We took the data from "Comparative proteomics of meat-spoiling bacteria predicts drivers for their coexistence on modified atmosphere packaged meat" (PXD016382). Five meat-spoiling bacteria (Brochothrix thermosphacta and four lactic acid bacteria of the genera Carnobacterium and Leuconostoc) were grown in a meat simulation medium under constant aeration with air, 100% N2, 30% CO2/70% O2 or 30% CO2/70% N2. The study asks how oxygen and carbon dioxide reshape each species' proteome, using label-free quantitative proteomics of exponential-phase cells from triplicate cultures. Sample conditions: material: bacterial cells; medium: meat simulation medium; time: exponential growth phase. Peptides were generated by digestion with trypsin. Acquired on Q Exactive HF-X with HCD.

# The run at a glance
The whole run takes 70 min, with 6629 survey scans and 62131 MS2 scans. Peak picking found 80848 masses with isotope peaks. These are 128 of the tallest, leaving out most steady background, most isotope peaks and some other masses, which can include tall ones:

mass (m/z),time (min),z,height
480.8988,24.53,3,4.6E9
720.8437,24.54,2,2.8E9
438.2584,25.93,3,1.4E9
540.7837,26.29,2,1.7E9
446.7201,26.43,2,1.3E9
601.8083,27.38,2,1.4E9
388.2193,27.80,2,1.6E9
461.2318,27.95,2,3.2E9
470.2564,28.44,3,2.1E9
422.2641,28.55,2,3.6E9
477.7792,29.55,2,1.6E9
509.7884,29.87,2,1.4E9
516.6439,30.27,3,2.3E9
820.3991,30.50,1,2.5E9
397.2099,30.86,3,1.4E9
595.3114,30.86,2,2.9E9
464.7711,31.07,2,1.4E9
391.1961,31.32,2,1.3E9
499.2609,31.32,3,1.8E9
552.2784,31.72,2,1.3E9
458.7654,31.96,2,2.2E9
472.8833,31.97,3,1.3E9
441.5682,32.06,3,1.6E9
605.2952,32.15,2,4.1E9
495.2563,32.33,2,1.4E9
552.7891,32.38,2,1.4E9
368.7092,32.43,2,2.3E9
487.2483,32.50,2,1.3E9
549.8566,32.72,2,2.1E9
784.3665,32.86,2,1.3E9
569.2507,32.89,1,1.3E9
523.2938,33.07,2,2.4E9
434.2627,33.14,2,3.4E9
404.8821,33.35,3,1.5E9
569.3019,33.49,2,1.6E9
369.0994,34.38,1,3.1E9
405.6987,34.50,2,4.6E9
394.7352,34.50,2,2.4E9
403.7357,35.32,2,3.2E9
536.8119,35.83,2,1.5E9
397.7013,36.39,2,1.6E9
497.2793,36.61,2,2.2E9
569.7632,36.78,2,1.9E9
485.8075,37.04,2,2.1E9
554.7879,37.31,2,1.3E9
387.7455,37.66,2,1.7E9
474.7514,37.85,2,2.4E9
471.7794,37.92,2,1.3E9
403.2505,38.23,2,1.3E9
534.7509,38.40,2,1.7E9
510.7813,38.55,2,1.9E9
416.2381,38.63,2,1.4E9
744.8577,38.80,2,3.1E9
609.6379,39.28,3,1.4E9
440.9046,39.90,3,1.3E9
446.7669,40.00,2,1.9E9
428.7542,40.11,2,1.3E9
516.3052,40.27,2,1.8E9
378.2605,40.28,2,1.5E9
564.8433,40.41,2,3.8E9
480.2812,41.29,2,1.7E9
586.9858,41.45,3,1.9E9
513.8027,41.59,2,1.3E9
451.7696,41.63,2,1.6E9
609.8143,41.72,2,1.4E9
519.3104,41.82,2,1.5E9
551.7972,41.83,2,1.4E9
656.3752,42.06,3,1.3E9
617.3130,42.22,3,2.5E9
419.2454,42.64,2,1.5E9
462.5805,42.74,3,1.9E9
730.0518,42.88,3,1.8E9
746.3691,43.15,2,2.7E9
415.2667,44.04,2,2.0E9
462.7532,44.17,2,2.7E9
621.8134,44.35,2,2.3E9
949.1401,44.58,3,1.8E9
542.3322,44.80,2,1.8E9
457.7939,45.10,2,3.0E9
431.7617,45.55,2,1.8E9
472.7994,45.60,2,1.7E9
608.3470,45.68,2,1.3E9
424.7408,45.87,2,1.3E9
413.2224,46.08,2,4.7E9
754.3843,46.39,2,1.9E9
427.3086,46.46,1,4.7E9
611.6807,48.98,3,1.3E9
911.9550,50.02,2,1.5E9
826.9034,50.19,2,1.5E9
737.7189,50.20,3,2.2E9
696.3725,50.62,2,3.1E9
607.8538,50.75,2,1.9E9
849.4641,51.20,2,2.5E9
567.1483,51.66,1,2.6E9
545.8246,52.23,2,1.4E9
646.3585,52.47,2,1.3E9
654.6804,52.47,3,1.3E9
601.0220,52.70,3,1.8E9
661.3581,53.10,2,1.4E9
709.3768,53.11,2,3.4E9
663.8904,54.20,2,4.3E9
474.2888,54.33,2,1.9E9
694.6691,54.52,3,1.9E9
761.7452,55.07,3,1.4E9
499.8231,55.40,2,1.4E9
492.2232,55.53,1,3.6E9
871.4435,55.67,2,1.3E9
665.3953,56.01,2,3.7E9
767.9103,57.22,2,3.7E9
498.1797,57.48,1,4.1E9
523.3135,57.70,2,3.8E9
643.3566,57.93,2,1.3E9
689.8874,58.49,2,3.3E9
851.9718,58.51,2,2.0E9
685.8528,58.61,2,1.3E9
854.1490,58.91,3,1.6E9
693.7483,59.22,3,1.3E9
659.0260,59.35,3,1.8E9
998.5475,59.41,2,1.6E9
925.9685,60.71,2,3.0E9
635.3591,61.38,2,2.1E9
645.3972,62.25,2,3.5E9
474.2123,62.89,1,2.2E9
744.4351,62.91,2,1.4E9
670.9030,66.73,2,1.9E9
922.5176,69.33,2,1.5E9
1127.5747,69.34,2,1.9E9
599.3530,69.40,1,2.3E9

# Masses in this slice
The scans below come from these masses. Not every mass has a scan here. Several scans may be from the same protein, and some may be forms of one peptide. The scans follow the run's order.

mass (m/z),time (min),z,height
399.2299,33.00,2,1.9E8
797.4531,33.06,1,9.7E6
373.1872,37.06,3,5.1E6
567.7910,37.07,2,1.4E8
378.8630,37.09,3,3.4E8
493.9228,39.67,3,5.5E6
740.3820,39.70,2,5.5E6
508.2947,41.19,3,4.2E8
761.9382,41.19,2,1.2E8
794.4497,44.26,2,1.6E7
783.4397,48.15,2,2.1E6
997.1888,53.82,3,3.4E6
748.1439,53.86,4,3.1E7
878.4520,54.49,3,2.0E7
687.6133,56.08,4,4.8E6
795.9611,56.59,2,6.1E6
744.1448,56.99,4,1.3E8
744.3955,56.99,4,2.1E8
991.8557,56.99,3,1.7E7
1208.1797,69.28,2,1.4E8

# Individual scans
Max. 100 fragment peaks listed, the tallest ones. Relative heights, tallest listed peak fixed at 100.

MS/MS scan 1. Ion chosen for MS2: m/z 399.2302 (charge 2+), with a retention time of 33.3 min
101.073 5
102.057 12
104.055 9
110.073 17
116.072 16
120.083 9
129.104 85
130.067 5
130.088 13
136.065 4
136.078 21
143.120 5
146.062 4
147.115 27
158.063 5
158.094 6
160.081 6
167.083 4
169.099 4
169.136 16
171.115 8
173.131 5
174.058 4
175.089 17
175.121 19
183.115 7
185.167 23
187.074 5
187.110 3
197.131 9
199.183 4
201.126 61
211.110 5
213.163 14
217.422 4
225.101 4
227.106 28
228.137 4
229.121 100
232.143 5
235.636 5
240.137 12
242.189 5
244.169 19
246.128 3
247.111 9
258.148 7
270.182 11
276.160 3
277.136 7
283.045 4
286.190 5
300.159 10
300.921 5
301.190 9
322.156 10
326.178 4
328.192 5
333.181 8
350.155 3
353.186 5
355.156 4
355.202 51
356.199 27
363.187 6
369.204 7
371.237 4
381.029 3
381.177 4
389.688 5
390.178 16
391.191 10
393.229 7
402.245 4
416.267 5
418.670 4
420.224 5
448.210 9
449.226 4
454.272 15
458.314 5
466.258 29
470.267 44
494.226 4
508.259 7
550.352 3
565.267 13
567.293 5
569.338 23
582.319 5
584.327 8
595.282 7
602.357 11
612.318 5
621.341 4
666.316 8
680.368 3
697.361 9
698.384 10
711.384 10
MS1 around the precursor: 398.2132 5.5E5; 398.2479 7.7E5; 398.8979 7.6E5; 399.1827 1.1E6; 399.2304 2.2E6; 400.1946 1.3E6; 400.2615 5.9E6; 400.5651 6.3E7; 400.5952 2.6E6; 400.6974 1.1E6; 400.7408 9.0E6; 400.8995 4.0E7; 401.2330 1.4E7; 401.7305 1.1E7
Sequence: VEVPEKP - 0.95
From: BMP family protein (RAK27_06530, A0AAW9JUP6)
Fragment annotation:
116.072,y1
244.169,y2
470.267,y4
235.636,y4++
569.338,y5
698.384,y6
229.121,b2
328.192,b3
355.202,y3-H2O
680.368,y6-H2O
211.110,b2-H2O
333.181,b6-NH3++
201.126,a2
326.178,internal-EVP
454.272,internal-VPEK
102.057,immonium E
Likely co-fragmented peptide: MTAMGMR (2+), giving y1 175.121, y3 363.187, y4 494.226, y5 565.267, y6 666.316

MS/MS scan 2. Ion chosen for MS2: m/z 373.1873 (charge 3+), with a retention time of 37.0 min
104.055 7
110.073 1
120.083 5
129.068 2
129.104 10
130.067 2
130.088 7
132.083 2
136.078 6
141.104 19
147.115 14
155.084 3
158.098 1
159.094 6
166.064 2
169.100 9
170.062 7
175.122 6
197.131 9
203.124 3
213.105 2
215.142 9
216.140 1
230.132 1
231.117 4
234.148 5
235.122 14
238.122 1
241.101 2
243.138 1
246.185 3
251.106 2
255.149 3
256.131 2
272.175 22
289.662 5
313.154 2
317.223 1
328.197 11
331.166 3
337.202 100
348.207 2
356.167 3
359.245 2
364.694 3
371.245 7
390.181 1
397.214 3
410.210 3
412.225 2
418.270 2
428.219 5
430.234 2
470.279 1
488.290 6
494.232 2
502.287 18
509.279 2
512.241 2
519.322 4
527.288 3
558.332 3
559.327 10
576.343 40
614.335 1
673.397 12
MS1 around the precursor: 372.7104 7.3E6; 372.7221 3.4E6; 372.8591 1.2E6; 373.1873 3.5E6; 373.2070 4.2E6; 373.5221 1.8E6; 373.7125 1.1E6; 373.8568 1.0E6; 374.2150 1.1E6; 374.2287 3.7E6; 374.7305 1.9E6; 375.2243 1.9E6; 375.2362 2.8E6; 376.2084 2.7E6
Sequence: PHIQ[Ammonia-loss]FDYSK - 0.40
From: Glucose-6-phosphate isomerase (pgi, A0AAW9K0W1), if the peptide is right
Fragment annotation:
147.115,y1
234.148,y2
397.214,y3
512.241,y4
235.122,b2
348.207,b3
129.104,y1-H2O
130.088,y1-NH3
216.140,y2-H2O
494.232,y4-H2O
110.073,immonium H
120.083,immonium F
136.078,immonium Y

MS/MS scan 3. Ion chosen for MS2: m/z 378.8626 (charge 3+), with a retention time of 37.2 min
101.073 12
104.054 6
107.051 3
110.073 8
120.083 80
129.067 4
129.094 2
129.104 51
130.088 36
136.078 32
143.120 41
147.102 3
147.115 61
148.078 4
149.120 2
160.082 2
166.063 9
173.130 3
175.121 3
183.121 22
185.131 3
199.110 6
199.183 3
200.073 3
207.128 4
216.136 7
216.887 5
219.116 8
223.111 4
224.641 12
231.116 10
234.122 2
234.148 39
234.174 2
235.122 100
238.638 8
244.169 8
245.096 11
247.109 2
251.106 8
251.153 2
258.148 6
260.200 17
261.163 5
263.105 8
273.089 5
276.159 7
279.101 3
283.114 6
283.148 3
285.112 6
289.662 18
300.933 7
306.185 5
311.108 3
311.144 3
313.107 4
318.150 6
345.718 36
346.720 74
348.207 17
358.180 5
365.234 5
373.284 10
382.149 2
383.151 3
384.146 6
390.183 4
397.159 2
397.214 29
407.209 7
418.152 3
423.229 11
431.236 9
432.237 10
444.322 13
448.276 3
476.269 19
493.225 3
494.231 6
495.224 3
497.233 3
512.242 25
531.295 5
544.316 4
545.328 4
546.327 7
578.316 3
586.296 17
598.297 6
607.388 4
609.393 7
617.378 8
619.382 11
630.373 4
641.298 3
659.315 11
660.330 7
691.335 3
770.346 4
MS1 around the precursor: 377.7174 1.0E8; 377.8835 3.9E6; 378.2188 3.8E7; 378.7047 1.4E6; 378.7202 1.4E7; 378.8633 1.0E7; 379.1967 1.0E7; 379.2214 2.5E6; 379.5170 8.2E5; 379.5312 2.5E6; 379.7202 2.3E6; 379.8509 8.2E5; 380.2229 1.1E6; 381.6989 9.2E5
Sequence: PHIQFDYSK - 0.99
From: Glucose-6-phosphate isomerase (pgi, A0AAW9K0W1)
Fragment annotation:
147.115,y1
234.148,y2
397.214,y3
199.110,y3++
512.242,y4
659.315,y5
235.122,b2
348.207,b3
476.269,b4
238.638,b4++
129.104,y1-H2O
130.088,y1-NH3
216.136,y2-H2O
494.231,y4-H2O
641.298,y5-H2O
770.346,y6-NH3
207.128,a2
448.276,a4
223.111,internal-YS-CO
251.106,internal-YS
251.153,internal-HI
263.105,internal-FD
279.101,internal-DY
101.073,immonium Q
110.073,immonium H
120.083,immonium F
136.078,immonium Y

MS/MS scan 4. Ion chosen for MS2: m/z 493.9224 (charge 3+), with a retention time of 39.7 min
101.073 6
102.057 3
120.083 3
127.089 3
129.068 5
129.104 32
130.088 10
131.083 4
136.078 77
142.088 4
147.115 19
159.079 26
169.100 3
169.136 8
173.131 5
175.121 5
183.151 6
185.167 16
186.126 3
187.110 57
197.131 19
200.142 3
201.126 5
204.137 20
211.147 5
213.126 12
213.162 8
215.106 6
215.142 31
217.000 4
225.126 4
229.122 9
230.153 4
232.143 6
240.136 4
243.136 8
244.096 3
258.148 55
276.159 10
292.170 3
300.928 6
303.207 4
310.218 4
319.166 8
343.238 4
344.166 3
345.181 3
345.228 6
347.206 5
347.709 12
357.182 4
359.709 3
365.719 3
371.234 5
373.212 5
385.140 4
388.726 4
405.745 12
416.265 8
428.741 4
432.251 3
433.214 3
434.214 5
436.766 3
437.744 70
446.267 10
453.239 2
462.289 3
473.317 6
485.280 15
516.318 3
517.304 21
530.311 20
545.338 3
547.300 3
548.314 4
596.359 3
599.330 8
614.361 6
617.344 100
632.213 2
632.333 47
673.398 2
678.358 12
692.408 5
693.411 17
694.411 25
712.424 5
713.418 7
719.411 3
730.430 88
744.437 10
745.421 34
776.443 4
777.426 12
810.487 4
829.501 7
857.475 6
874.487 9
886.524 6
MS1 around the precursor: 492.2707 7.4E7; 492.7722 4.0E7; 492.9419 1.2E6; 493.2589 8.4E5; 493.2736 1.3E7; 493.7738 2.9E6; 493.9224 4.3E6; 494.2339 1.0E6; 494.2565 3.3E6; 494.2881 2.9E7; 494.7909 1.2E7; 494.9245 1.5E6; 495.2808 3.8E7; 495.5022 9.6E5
Sequence: DVDDYKAQIIDGK - 0.99
From: BMP family protein (RAK27_06530, A0AAW9JUP6)
Fragment annotation:
147.115,y1
204.137,y2
319.166,y3
432.251,y4
545.338,y5
673.398,y6
744.437,y7
436.766,y8++
215.106,b2
129.104,y1-H2O
130.088,y1-NH3
186.126,y2-H2O
187.110,a2
101.073,immonium Q
136.078,immonium Y
Likely co-fragmented peptide: TGVISNALGR (2+), giving b2 159.079, y1 175.121, y2 232.143, b3 258.148, y3 345.228, b4 371.234, y4 416.265, y5 530.311, y6 617.344, y7 730.430, y8 829.501, y9 886.524

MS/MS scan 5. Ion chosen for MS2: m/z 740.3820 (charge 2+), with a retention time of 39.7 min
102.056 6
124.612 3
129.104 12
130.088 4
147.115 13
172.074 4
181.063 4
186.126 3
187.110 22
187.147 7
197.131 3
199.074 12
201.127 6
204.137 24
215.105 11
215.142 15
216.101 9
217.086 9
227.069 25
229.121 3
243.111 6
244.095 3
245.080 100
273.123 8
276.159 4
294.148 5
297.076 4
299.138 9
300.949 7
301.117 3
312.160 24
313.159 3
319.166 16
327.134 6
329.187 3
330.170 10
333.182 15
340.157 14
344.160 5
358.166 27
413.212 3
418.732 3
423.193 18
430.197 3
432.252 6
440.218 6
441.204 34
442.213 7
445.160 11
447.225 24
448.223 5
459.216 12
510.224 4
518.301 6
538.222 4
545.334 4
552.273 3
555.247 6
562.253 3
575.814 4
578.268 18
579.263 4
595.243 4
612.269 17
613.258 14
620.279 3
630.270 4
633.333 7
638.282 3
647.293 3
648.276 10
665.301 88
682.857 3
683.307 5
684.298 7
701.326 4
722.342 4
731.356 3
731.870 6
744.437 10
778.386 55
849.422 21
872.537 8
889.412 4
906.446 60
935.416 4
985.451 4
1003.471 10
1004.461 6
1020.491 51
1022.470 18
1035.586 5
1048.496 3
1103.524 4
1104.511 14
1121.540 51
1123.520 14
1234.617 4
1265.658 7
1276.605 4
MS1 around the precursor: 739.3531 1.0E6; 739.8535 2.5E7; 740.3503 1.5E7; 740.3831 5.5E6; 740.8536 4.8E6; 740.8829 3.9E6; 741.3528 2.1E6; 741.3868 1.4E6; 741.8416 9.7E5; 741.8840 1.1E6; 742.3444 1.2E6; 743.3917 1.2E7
Same neutral mass as scan 4, in a different charge state and at about the same time. Shared peaks include that scan's b2, y1, y2, y3, y4, y5 and y7.
Sequence: DVDDYKAQIIDGK - 0.99
From: BMP family protein (RAK27_06530, A0AAW9JUP6)
Fragment annotation:
147.115,y1
204.137,y2
319.166,y3
432.252,y4
545.334,y5
744.437,y7
872.537,y8
1035.586,y9
518.301,y9++
575.814,y10++
1265.658,y11
633.333,y11++
682.857,y12++
215.105,b2
445.160,b4
935.416,b8
1048.496,b9
1276.605,b11
129.104,y1-H2O
130.088,y1-NH3
186.126,y2-H2O
459.216,b8-H2O++
187.110,a2
731.356,precursor-H2O++
731.870,precursor-NH3++
Likely co-fragmented peptide: EDITNGAISMNGEK (2+), giving b2 245.080, y2 276.159, y3 333.182, b3 358.166, y4 447.225, y5 578.268, y6 665.301, y7 778.386, y8 849.422, y9 906.446, y10 1020.491, y11 1121.540, y12 1234.617

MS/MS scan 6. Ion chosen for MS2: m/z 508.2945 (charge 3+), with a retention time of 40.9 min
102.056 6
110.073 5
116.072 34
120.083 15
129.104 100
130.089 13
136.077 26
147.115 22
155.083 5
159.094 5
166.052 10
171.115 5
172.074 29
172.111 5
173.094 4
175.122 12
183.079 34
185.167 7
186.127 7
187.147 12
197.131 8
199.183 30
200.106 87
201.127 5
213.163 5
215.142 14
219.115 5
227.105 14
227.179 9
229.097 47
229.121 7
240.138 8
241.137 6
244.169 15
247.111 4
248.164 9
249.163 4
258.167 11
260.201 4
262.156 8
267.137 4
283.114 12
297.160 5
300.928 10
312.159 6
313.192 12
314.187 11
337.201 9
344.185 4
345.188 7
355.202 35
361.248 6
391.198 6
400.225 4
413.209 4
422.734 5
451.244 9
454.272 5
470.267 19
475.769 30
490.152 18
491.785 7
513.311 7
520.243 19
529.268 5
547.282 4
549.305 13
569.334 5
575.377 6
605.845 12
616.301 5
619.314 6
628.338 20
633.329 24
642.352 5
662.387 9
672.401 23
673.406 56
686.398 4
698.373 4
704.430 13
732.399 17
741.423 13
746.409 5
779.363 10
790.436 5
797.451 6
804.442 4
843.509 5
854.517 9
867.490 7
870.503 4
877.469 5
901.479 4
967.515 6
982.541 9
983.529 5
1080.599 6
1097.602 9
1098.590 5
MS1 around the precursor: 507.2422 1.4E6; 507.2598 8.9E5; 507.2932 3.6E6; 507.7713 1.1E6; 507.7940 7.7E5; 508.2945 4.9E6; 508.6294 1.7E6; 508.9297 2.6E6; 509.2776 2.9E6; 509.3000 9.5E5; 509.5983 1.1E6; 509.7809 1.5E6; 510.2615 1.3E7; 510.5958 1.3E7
Against scan 1, the neutral mass is about 725.42 Da heavier. Recurring here: scan 1's y1, y2, y4, y5 and y6.
Sequence: AQIIDGKVEVPEKP - 0.99
From: BMP family protein (RAK27_06530, A0AAW9JUP6)
Fragment annotation:
116.072,y1
244.169,y2
470.267,y4
569.334,y5
698.373,y6
797.451,y7
491.785,y9++
1097.602,y10
549.305,y10++
605.845,y11++
662.387,y12++
200.106,b2
313.192,b3
355.202,y3-H2O
454.272,y8-H2O++
183.079,b2-NH3
172.111,a2
400.225,internal-DGKV
102.056,immonium E
Likely co-fragmented peptide: AKDTAEYIIEESR (3+), giving y1 175.122, y2 262.156, y3 391.198, y4 520.243, b6 616.301, y5 633.329, y6 746.409, b7 779.363

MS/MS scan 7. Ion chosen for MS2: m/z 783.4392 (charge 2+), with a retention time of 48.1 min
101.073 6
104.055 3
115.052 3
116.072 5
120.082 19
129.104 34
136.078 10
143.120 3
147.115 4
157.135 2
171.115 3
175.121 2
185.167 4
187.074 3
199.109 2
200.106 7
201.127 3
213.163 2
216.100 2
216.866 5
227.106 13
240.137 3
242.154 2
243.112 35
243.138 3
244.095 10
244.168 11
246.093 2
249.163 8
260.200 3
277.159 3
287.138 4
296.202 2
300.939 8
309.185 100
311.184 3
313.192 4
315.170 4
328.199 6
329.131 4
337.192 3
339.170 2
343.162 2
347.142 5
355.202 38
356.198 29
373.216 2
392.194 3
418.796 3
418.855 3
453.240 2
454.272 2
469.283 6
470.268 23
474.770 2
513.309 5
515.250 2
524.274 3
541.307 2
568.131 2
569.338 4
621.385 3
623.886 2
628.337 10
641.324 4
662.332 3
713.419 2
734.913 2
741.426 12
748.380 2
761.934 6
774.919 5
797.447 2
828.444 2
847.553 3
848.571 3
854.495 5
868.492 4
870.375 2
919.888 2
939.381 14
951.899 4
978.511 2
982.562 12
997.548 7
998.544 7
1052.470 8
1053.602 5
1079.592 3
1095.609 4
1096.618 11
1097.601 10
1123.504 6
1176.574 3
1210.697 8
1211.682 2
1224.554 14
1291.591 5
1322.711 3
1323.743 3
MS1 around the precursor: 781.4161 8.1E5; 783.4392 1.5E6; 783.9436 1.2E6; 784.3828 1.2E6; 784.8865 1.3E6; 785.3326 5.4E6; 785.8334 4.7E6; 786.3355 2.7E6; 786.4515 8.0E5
Compared with scan 6, the neutral mass is about 43.00 Da heavier. Shared peaks include that scan's y1, y2, y4, y5, y7 and y10. Shifted by that mass: scan 6's b2 to 243.112, b3 to 356.198.
Sequence: [Carbamyl]-AQIIDGKVEVPEKP - 0.90
From: BMP family protein (RAK27_06530, A0AAW9JUP6)
Fragment annotation:
116.072,y1
244.168,y2
373.216,y3
470.268,y4
569.338,y5
797.447,y7
982.562,y9
1097.601,y10
1210.697,y11
1323.743,y12
115.052,b1
243.112,b2
356.198,b3
469.283,b4
641.324,b6
868.492,b8
997.548,b9
1096.618,b10
1322.711,b12
355.202,y3-H2O
453.240,y4-NH3
454.272,y8-H2O++
339.170,b3-NH3
1079.592,b10-NH3
328.199,a3
774.919,precursor-NH3++
101.073,immonium Q
998.544,b9 M+1

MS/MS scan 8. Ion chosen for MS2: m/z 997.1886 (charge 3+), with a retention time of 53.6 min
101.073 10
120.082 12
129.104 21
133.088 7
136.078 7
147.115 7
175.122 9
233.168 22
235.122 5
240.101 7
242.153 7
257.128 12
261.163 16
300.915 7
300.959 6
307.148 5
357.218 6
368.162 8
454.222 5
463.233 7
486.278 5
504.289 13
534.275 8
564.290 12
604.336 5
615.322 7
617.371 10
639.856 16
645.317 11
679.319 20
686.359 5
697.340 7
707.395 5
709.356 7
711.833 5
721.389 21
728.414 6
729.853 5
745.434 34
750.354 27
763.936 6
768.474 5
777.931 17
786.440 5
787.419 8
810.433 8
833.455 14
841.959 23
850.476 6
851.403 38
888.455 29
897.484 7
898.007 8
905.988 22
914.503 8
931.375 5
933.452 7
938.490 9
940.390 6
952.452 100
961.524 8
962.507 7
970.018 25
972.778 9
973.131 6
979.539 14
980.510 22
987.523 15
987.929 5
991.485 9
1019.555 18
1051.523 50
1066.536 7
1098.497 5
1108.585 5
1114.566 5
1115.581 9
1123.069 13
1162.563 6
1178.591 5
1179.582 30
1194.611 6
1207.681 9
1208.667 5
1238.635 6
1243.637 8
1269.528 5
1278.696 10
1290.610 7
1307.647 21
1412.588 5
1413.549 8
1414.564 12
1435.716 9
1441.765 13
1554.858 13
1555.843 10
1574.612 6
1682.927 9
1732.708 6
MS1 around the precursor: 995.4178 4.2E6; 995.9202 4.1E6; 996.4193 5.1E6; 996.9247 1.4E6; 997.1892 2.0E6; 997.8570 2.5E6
Sequence: IDKFLQPHEVAYLQQQVTTADEM[Oxidation]LR - 0.99
From: Glucose-6-phosphate isomerase (pgi, A0AAW9K0W1)
Fragment annotation:
175.122,y1
564.290,y4
679.319,y5
750.354,y6
851.403,y7
952.452,y8
1051.523,y9
1179.582,y10
1307.647,y11
1435.716,y12
1123.069,y19++
1243.637,y21++
357.218,b3
504.289,b4
617.371,b5
745.434,b6
979.539,b8
1108.585,b9
604.336,b10++
1278.696,b11
639.856,b11++
1441.765,b12
721.389,b12++
1554.858,b13
777.931,b13++
1682.927,b14
841.959,b14++
905.988,b15++
970.018,b16++
1019.555,b17++
615.322,y5-CH4SO
686.359,y6-CH4SO
888.455,y8-CH4SO
987.523,y9-CH4SO
1115.581,y10-CH4SO
1162.563,y10-NH3
1290.610,y11-NH3
645.317,y11-H2O++
709.356,y12-H2O++
1178.591,y20-NH3++
486.278,b4-H2O
728.414,b6-NH3
833.455,b14-NH3++
897.484,b15-NH3++
233.168,internal-FL-CO
235.122,internal-PH
242.153,internal-LQ
257.128,internal-QQ
261.163,internal-FL
463.233,internal-PHEV
534.275,internal-PHEVA
697.340,internal-PHEVAY
101.073,immonium Q
120.082,immonium F
136.078,immonium Y

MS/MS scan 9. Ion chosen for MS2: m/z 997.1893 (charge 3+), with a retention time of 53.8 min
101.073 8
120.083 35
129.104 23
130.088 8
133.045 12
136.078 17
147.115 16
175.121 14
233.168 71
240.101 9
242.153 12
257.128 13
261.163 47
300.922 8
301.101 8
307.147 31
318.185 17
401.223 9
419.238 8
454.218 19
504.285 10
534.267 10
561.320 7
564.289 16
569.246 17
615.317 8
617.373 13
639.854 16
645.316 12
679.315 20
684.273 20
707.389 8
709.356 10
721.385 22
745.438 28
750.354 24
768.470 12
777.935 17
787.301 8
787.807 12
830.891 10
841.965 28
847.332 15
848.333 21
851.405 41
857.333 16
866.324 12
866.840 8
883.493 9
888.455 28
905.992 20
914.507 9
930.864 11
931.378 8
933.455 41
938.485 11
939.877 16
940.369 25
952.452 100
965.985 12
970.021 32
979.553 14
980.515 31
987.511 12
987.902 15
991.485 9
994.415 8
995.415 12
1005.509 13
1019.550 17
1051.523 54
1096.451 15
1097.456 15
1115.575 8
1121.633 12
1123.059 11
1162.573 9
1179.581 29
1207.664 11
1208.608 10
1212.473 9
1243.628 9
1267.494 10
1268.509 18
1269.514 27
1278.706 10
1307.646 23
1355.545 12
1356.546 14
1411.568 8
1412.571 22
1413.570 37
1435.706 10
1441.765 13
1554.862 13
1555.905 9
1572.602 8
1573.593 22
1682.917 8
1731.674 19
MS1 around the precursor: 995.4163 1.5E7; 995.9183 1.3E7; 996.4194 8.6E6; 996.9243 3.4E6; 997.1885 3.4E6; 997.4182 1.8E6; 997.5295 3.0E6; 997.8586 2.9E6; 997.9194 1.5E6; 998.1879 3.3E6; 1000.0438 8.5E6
Same precursor as scan 8 and at about the same time. The peaks in common include that scan's y7, y8, y9, y10, y11, y12, y19++ and y21++.
Sequence: IDKFLQPHEVAYLQQQVTTADEM[Oxidation]LR - 0.99
From: Glucose-6-phosphate isomerase (pgi, A0AAW9K0W1)
Fragment annotation:
175.121,y1
564.289,y4
679.315,y5
750.354,y6
851.405,y7
952.452,y8
1051.523,y9
1179.581,y10
1307.646,y11
1435.706,y12
1123.059,y19++
1243.628,y21++
504.285,b4
617.373,b5
745.438,b6
979.553,b8
1207.664,b10
1278.706,b11
639.854,b11++
1441.765,b12
721.385,b12++
1554.862,b13
777.935,b13++
1682.917,b14
841.965,b14++
905.992,b15++
970.021,b16++
1019.550,b17++
615.317,y5-CH4SO
888.455,y8-CH4SO
1162.573,y10-NH3
645.316,y11-H2O++
709.356,y12-H2O++
101.073,immonium Q
120.083,immonium F
136.078,immonium Y

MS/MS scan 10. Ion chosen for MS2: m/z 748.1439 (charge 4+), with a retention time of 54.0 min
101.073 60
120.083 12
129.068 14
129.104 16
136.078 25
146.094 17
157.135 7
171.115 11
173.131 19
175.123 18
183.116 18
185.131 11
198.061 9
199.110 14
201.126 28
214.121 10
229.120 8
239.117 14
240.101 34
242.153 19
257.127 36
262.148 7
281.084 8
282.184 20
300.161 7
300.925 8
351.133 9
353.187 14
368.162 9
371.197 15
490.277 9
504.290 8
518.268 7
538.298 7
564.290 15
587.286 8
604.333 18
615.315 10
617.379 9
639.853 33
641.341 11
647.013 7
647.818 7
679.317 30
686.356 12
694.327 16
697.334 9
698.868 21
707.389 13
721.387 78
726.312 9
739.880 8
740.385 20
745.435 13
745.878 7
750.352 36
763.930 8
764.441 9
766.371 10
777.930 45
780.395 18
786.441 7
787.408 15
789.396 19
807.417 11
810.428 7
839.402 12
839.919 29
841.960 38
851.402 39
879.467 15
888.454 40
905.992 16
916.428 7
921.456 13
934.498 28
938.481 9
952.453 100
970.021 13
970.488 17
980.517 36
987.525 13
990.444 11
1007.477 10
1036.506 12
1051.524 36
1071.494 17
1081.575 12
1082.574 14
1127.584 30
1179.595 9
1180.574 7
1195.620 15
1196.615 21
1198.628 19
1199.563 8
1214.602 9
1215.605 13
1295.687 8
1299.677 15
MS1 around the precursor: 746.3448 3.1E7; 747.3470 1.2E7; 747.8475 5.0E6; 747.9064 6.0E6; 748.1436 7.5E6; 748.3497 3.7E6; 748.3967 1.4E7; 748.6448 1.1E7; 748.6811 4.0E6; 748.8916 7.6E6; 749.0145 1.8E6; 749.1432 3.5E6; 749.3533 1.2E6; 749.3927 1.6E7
Same neutral mass as scan 9, at another charge and at about the same time. Shared peaks include scan 9's y1, y4, y5, y6, y7, y8, y9 and y10.
Sequence: IDKFLQPHEVAYLQQQVTTADEM[Oxidation]LR - 0.99
From: Glucose-6-phosphate isomerase (pgi, A0AAW9K0W1)
Fragment annotation:
175.123,y1
564.290,y4
679.317,y5
750.352,y6
851.402,y7
952.453,y8
1051.524,y9
1179.595,y10
229.120,b2
504.290,b4
617.379,b5
745.435,b6
490.277,b8++
604.333,b10++
639.853,b11++
721.387,b12++
777.930,b13++
841.960,b14++
905.992,b15++
970.021,b16++
647.013,b16+++
615.315,y5-CH4SO
686.356,y6-CH4SO
787.408,y7-CH4SO
888.454,y8-CH4SO
987.525,y9-CH4SO
201.126,a2
300.161,internal-EVA
101.073,immonium Q
120.083,immonium F
136.078,immonium Y

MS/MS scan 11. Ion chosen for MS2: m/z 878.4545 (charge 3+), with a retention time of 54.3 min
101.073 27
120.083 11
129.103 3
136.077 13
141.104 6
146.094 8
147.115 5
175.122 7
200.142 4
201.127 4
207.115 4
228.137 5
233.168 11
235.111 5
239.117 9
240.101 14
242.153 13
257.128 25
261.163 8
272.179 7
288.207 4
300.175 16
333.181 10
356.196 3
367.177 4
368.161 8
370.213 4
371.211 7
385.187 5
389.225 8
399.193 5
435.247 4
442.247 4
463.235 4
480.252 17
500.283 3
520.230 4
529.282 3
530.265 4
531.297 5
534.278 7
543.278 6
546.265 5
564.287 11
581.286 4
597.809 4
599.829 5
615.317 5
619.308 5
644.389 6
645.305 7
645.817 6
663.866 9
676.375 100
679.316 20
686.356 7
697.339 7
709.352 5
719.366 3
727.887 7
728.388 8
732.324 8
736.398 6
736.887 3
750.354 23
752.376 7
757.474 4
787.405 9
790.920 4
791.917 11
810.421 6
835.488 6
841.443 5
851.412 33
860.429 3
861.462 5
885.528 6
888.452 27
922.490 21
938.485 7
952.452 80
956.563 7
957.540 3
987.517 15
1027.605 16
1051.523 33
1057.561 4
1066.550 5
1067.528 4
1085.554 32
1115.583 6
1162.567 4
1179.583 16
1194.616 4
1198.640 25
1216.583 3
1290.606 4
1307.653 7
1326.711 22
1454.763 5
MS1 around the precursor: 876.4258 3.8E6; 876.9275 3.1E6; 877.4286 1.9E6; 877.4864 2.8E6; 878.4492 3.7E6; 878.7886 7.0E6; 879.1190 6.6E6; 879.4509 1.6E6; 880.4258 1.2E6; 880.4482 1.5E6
Compared with scan 8, this peptide measures about 356.20 Da lighter. Recurring here: scan 8's y4, y5, y6, y7, y8, y9, y10 and y11. Shifted by that mass: scan 8's b5 to 261.163 (b2 here), b6 to 389.225 (b3 here), b9 to 752.376 (b6 here), b11 to 922.490 (b8 here), b12 to 1085.554 (b9 here).
Sequence: FLQPHEVAYLQQQVTTADEM[Oxidation]LR - 0.99
From: Glucose-6-phosphate isomerase (pgi, A0AAW9K0W1)
Fragment annotation:
175.122,y1
288.207,y2
435.247,y3
564.287,y4
679.316,y5
750.354,y6
851.412,y7
952.452,y8
1051.523,y9
1179.583,y10
1307.653,y11
261.163,b2
389.225,b3
752.376,b6
922.490,b8
1085.554,b9
543.278,b9++
1198.640,b10
599.829,b10++
1326.711,b11
1454.763,b12
727.887,b12++
791.917,b13++
841.443,b14++
615.317,y5-CH4SO
686.356,y6-CH4SO
787.405,y7-CH4SO
888.452,y8-CH4SO
987.517,y9-CH4SO
1115.583,y10-CH4SO
1162.567,y10-NH3
581.286,y10-H2O++
1290.606,y11-NH3
645.817,y11-NH3++
709.352,y12-H2O++
371.211,b3-H2O
534.278,b9-H2O++
719.366,b12-NH3++
233.168,a2
1057.561,a9
200.142,internal-QV-CO
201.127,internal-VT
207.115,internal-AY-CO
228.137,internal-QV
235.111,internal-AY
242.153,internal-LQ
257.128,internal-QQ
356.196,internal-QQV
370.213,internal-LQQ
385.187,internal-QQQ
463.235,internal-PHEV
697.339,internal-PHEVAY
101.073,immonium Q
120.083,immonium F
136.077,immonium Y
728.388,b12++ M+1

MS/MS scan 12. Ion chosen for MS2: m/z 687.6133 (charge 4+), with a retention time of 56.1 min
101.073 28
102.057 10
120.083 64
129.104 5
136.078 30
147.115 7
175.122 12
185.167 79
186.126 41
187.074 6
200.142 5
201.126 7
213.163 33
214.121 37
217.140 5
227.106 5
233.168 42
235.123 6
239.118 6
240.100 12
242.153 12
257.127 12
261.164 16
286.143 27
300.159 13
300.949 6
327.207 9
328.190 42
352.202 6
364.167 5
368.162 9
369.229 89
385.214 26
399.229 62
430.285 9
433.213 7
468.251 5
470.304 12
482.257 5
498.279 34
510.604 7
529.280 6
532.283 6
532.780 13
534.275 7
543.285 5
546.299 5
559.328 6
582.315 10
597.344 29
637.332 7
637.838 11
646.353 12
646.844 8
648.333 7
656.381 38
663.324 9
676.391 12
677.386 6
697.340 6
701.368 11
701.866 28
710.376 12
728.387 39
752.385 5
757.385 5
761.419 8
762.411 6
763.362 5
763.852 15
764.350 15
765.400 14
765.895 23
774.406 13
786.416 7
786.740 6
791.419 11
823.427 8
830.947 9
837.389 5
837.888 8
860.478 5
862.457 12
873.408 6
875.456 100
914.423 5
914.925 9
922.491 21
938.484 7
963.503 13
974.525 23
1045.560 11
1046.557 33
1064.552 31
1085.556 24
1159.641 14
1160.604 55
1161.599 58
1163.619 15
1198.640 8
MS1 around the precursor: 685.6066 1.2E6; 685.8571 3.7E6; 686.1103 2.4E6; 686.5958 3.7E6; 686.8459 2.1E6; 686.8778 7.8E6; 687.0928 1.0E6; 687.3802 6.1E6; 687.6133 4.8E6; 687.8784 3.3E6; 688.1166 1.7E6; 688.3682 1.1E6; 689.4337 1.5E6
Sequence: FLQPHEVAYLQQQVTTADEMLRK isolated at M+2 - 0.98
From: Glucose-6-phosphate isomerase (pgi, A0AAW9K0W1)
Fragment annotation:
147.115,y1
676.391,y5
791.419,y6
862.457,y7
963.503,y8
482.257,y8++
1064.552,y9
532.780,y9++
1163.619,y10
582.315,y10++
646.353,y11++
710.376,y12++
774.406,y13++
830.947,y14++
786.416,y20+++
261.164,b2
752.385,b6
922.491,b8
1085.556,b9
543.285,b9++
1198.640,b10
129.104,y1-H2O
200.142,y3-NH3++
637.838,y11-NH3++
701.368,y12-H2O++
701.866,y12-NH3++
765.400,y13-H2O++
765.895,y13-NH3++
534.275,b9-H2O++
233.168,a2
300.159,internal-EVA
364.167,internal-PHE
697.340,internal-PHEVAY
101.073,immonium Q
102.057,immonium E
120.083,immonium F
136.078,immonium Y

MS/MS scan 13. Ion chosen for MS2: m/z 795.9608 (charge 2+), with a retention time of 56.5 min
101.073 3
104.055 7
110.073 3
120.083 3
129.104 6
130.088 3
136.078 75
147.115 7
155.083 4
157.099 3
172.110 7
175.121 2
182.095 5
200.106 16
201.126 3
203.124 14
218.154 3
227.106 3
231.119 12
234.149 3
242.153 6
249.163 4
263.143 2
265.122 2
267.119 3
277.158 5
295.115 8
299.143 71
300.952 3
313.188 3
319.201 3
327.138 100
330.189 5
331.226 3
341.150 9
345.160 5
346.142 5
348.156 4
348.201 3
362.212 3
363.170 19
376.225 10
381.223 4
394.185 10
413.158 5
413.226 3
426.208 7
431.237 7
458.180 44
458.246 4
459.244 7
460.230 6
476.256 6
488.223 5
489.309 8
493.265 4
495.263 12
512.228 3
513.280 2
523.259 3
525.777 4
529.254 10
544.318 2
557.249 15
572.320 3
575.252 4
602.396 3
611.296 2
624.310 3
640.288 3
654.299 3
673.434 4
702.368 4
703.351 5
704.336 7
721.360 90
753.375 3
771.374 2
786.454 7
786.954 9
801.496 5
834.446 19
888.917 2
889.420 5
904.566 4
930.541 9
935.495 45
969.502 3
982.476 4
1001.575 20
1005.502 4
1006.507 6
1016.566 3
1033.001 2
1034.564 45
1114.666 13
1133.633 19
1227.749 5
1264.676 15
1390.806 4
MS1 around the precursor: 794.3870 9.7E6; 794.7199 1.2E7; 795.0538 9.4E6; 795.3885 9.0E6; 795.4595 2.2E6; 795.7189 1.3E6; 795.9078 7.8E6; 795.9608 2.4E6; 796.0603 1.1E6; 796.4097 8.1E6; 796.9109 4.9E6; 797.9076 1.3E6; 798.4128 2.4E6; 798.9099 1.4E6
Sequence: unknown

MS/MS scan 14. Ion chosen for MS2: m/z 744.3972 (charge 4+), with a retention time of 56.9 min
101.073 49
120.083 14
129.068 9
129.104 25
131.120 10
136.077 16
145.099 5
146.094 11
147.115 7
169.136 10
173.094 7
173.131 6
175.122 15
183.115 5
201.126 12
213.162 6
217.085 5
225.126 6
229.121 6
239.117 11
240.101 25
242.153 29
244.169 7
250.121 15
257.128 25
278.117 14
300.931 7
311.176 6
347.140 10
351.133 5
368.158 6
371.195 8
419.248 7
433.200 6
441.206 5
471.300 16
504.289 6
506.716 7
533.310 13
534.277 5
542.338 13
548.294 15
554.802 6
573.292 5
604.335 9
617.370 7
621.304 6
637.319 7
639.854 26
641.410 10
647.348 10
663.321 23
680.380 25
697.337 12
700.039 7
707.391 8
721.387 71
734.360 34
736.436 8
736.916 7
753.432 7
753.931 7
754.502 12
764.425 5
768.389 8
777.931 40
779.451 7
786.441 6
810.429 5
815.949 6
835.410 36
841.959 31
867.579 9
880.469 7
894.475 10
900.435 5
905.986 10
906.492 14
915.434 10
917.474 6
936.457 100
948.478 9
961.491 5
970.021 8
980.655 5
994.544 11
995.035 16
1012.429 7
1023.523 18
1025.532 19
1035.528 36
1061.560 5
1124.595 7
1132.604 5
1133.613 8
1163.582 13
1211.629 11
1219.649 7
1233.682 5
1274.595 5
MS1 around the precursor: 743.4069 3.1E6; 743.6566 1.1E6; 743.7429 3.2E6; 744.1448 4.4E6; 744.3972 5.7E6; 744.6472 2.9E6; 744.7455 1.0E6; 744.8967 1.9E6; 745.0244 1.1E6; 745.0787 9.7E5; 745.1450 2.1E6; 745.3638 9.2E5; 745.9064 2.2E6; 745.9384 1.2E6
Sequence: IDKFLQPHEVAYLQQQVTTADEMLR isolated at M+1 - 0.99
From: Glucose-6-phosphate isomerase (pgi, A0AAW9K0W1)
Fragment annotation:
175.122,y1
419.248,y3
548.294,y4
663.321,y5
734.360,y6
835.410,y7
936.457,y8
1035.528,y9
1163.582,y10
229.121,b2
504.289,b4
617.370,b5
554.802,b9++
604.335,b10++
639.854,b11++
721.387,b12++
777.931,b13++
841.959,b14++
905.986,b15++
970.021,b16++
573.292,y10-H2O++
637.319,y11-H2O++
1061.560,b18-NH3++
201.126,a2
145.099,internal-TA-CO
173.094,internal-TA
242.153,internal-LQ
257.128,internal-QQ
534.277,internal-PHEVA
697.337,internal-PHEVAY
101.073,immonium Q
120.083,immonium F
136.077,immonium Y
906.492,b15++ M+1

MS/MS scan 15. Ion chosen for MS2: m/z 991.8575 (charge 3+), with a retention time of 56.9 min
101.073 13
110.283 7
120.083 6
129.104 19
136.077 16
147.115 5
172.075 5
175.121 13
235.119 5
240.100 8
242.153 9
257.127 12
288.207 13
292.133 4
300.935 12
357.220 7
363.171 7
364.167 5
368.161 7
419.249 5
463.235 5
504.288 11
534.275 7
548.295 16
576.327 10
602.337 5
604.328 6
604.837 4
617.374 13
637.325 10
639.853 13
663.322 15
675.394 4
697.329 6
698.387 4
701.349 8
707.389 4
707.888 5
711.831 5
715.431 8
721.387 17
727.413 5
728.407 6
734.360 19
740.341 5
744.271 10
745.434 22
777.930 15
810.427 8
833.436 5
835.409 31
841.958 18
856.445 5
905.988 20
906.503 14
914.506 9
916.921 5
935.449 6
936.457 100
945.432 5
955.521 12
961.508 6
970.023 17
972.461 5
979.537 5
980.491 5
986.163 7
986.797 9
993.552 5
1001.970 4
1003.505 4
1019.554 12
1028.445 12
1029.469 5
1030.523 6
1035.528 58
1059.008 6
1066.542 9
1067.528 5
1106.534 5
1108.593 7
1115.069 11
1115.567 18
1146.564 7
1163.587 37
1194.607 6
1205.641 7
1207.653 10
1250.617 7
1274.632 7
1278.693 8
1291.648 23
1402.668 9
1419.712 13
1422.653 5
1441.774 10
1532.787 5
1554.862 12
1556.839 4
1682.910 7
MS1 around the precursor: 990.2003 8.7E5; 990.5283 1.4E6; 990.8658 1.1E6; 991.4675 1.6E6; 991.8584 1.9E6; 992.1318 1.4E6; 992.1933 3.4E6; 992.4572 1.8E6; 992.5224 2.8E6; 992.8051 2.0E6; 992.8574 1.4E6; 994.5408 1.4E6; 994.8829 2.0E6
Compared with scan 8, this peptide measures about 15.99 Da lighter. Recurring here: scan 8's b13, b13++, b14, b14++, b15++, b16++, b17++ and y1. Moved by the same mass: that scan's y4 to 548.295, y5 to 663.322, y6 to 734.360, y7 to 835.409, y8 to 936.457.
Sequence: IDKFLQPHEVAYLQQQVTTADEMLR - 0.99
From: Glucose-6-phosphate isomerase (pgi, A0AAW9K0W1)
Fragment annotation:
175.121,y1
288.207,y2
419.249,y3
548.295,y4
663.322,y5
734.360,y6
835.409,y7
936.457,y8
1035.528,y9
1163.587,y10
1291.648,y11
1419.712,y12
1532.787,y13
1066.542,y18++
1115.069,y19++
357.220,b3
504.288,b4
617.374,b5
745.434,b6
1108.593,b9
1207.653,b10
1278.693,b11
639.853,b11++
1441.774,b12
721.387,b12++
1554.862,b13
777.930,b13++
1682.910,b14
841.958,b14++
905.988,b15++
970.023,b16++
1019.554,b17++
1146.564,y10-NH3
1274.632,y11-NH3
637.325,y11-H2O++
701.349,y12-H2O++
728.407,b6-NH3
961.508,b16-NH3++
242.153,internal-LQ
257.127,internal-QQ
364.167,internal-PHE
463.235,internal-PHEV
534.275,internal-PHEVA
101.073,immonium Q
120.083,immonium F
136.077,immonium Y
1115.567,y19++ M+1

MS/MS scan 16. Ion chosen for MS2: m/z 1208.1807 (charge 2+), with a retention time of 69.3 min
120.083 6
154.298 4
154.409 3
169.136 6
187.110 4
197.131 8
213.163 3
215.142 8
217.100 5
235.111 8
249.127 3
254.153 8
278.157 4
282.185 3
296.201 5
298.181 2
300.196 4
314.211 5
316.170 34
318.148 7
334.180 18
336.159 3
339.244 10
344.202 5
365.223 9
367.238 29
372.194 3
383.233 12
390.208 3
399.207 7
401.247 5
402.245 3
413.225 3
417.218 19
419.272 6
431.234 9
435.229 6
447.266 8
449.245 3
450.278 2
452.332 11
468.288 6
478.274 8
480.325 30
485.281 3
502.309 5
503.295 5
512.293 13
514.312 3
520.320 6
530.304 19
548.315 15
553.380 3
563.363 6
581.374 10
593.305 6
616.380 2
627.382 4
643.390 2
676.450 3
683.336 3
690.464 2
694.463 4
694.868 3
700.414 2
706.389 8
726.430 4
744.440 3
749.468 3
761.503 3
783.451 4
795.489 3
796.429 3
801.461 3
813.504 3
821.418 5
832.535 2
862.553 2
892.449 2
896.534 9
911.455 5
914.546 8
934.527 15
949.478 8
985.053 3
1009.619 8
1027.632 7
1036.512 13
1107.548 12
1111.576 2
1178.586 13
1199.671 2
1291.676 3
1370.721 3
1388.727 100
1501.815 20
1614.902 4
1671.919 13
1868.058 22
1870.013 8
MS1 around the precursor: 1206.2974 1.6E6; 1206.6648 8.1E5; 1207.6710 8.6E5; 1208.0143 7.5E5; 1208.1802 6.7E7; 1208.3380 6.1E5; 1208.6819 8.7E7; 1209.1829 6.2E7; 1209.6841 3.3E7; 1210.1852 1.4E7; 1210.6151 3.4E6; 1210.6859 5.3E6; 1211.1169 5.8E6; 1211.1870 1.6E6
Sequence: unidentified

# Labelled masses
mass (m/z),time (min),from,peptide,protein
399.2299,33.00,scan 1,VEVPEKP,BMP family protein (A0AAW9JUP6)
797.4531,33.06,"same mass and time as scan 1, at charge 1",VEVPEKP,BMP family protein (A0AAW9JUP6)
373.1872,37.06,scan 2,PHIQ[Ammonia-loss]FDYSK (only a guess),"pgi, if the peptide is right"
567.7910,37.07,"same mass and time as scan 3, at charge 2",PHIQFDYSK,pgi
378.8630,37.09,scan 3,PHIQFDYSK,pgi
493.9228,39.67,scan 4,DVDDYKAQIIDGK,BMP family protein (A0AAW9JUP6)
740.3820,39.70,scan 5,DVDDYKAQIIDGK,BMP family protein (A0AAW9JUP6)
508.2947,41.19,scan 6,AQIIDGKVEVPEKP,BMP family protein (A0AAW9JUP6)
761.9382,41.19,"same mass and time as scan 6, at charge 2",AQIIDGKVEVPEKP,BMP family protein (A0AAW9JUP6)
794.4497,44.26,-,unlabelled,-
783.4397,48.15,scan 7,[Carbamyl]-AQIIDGKVEVPEKP,BMP family protein (A0AAW9JUP6)
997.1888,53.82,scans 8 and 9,IDKFLQPHEVAYLQQQVTTADEM[Oxidation]LR,pgi
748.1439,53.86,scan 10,IDKFLQPHEVAYLQQQVTTADEM[Oxidation]LR,pgi
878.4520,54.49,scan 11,FLQPHEVAYLQQQVTTADEM[Oxidation]LR,pgi
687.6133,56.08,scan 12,FLQPHEVAYLQQQVTTADEMLRK isolated at M+2,pgi
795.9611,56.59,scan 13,unlabelled,-
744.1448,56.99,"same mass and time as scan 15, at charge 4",IDKFLQPHEVAYLQQQVTTADEMLR,pgi
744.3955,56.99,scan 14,IDKFLQPHEVAYLQQQVTTADEMLR isolated at M+1,pgi
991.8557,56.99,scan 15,IDKFLQPHEVAYLQQQVTTADEMLR,pgi
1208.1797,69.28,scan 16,unlabelled,-

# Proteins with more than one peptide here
- Scans 1, 4, 5, 6 and 7: 3 peptides of BMP family protein (RAK27_06530, A0AAW9JUP6). These scans cover residues 331-350 of its 350 residues.
- Scans 3, 8, 9, 10, 11, 12, 14 and 15: 4 peptides of Glucose-6-phosphate isomerase (pgi, A0AAW9K0W1). These scans cover residues 2-36 of its 448 residues. Scan 2 may belong here too.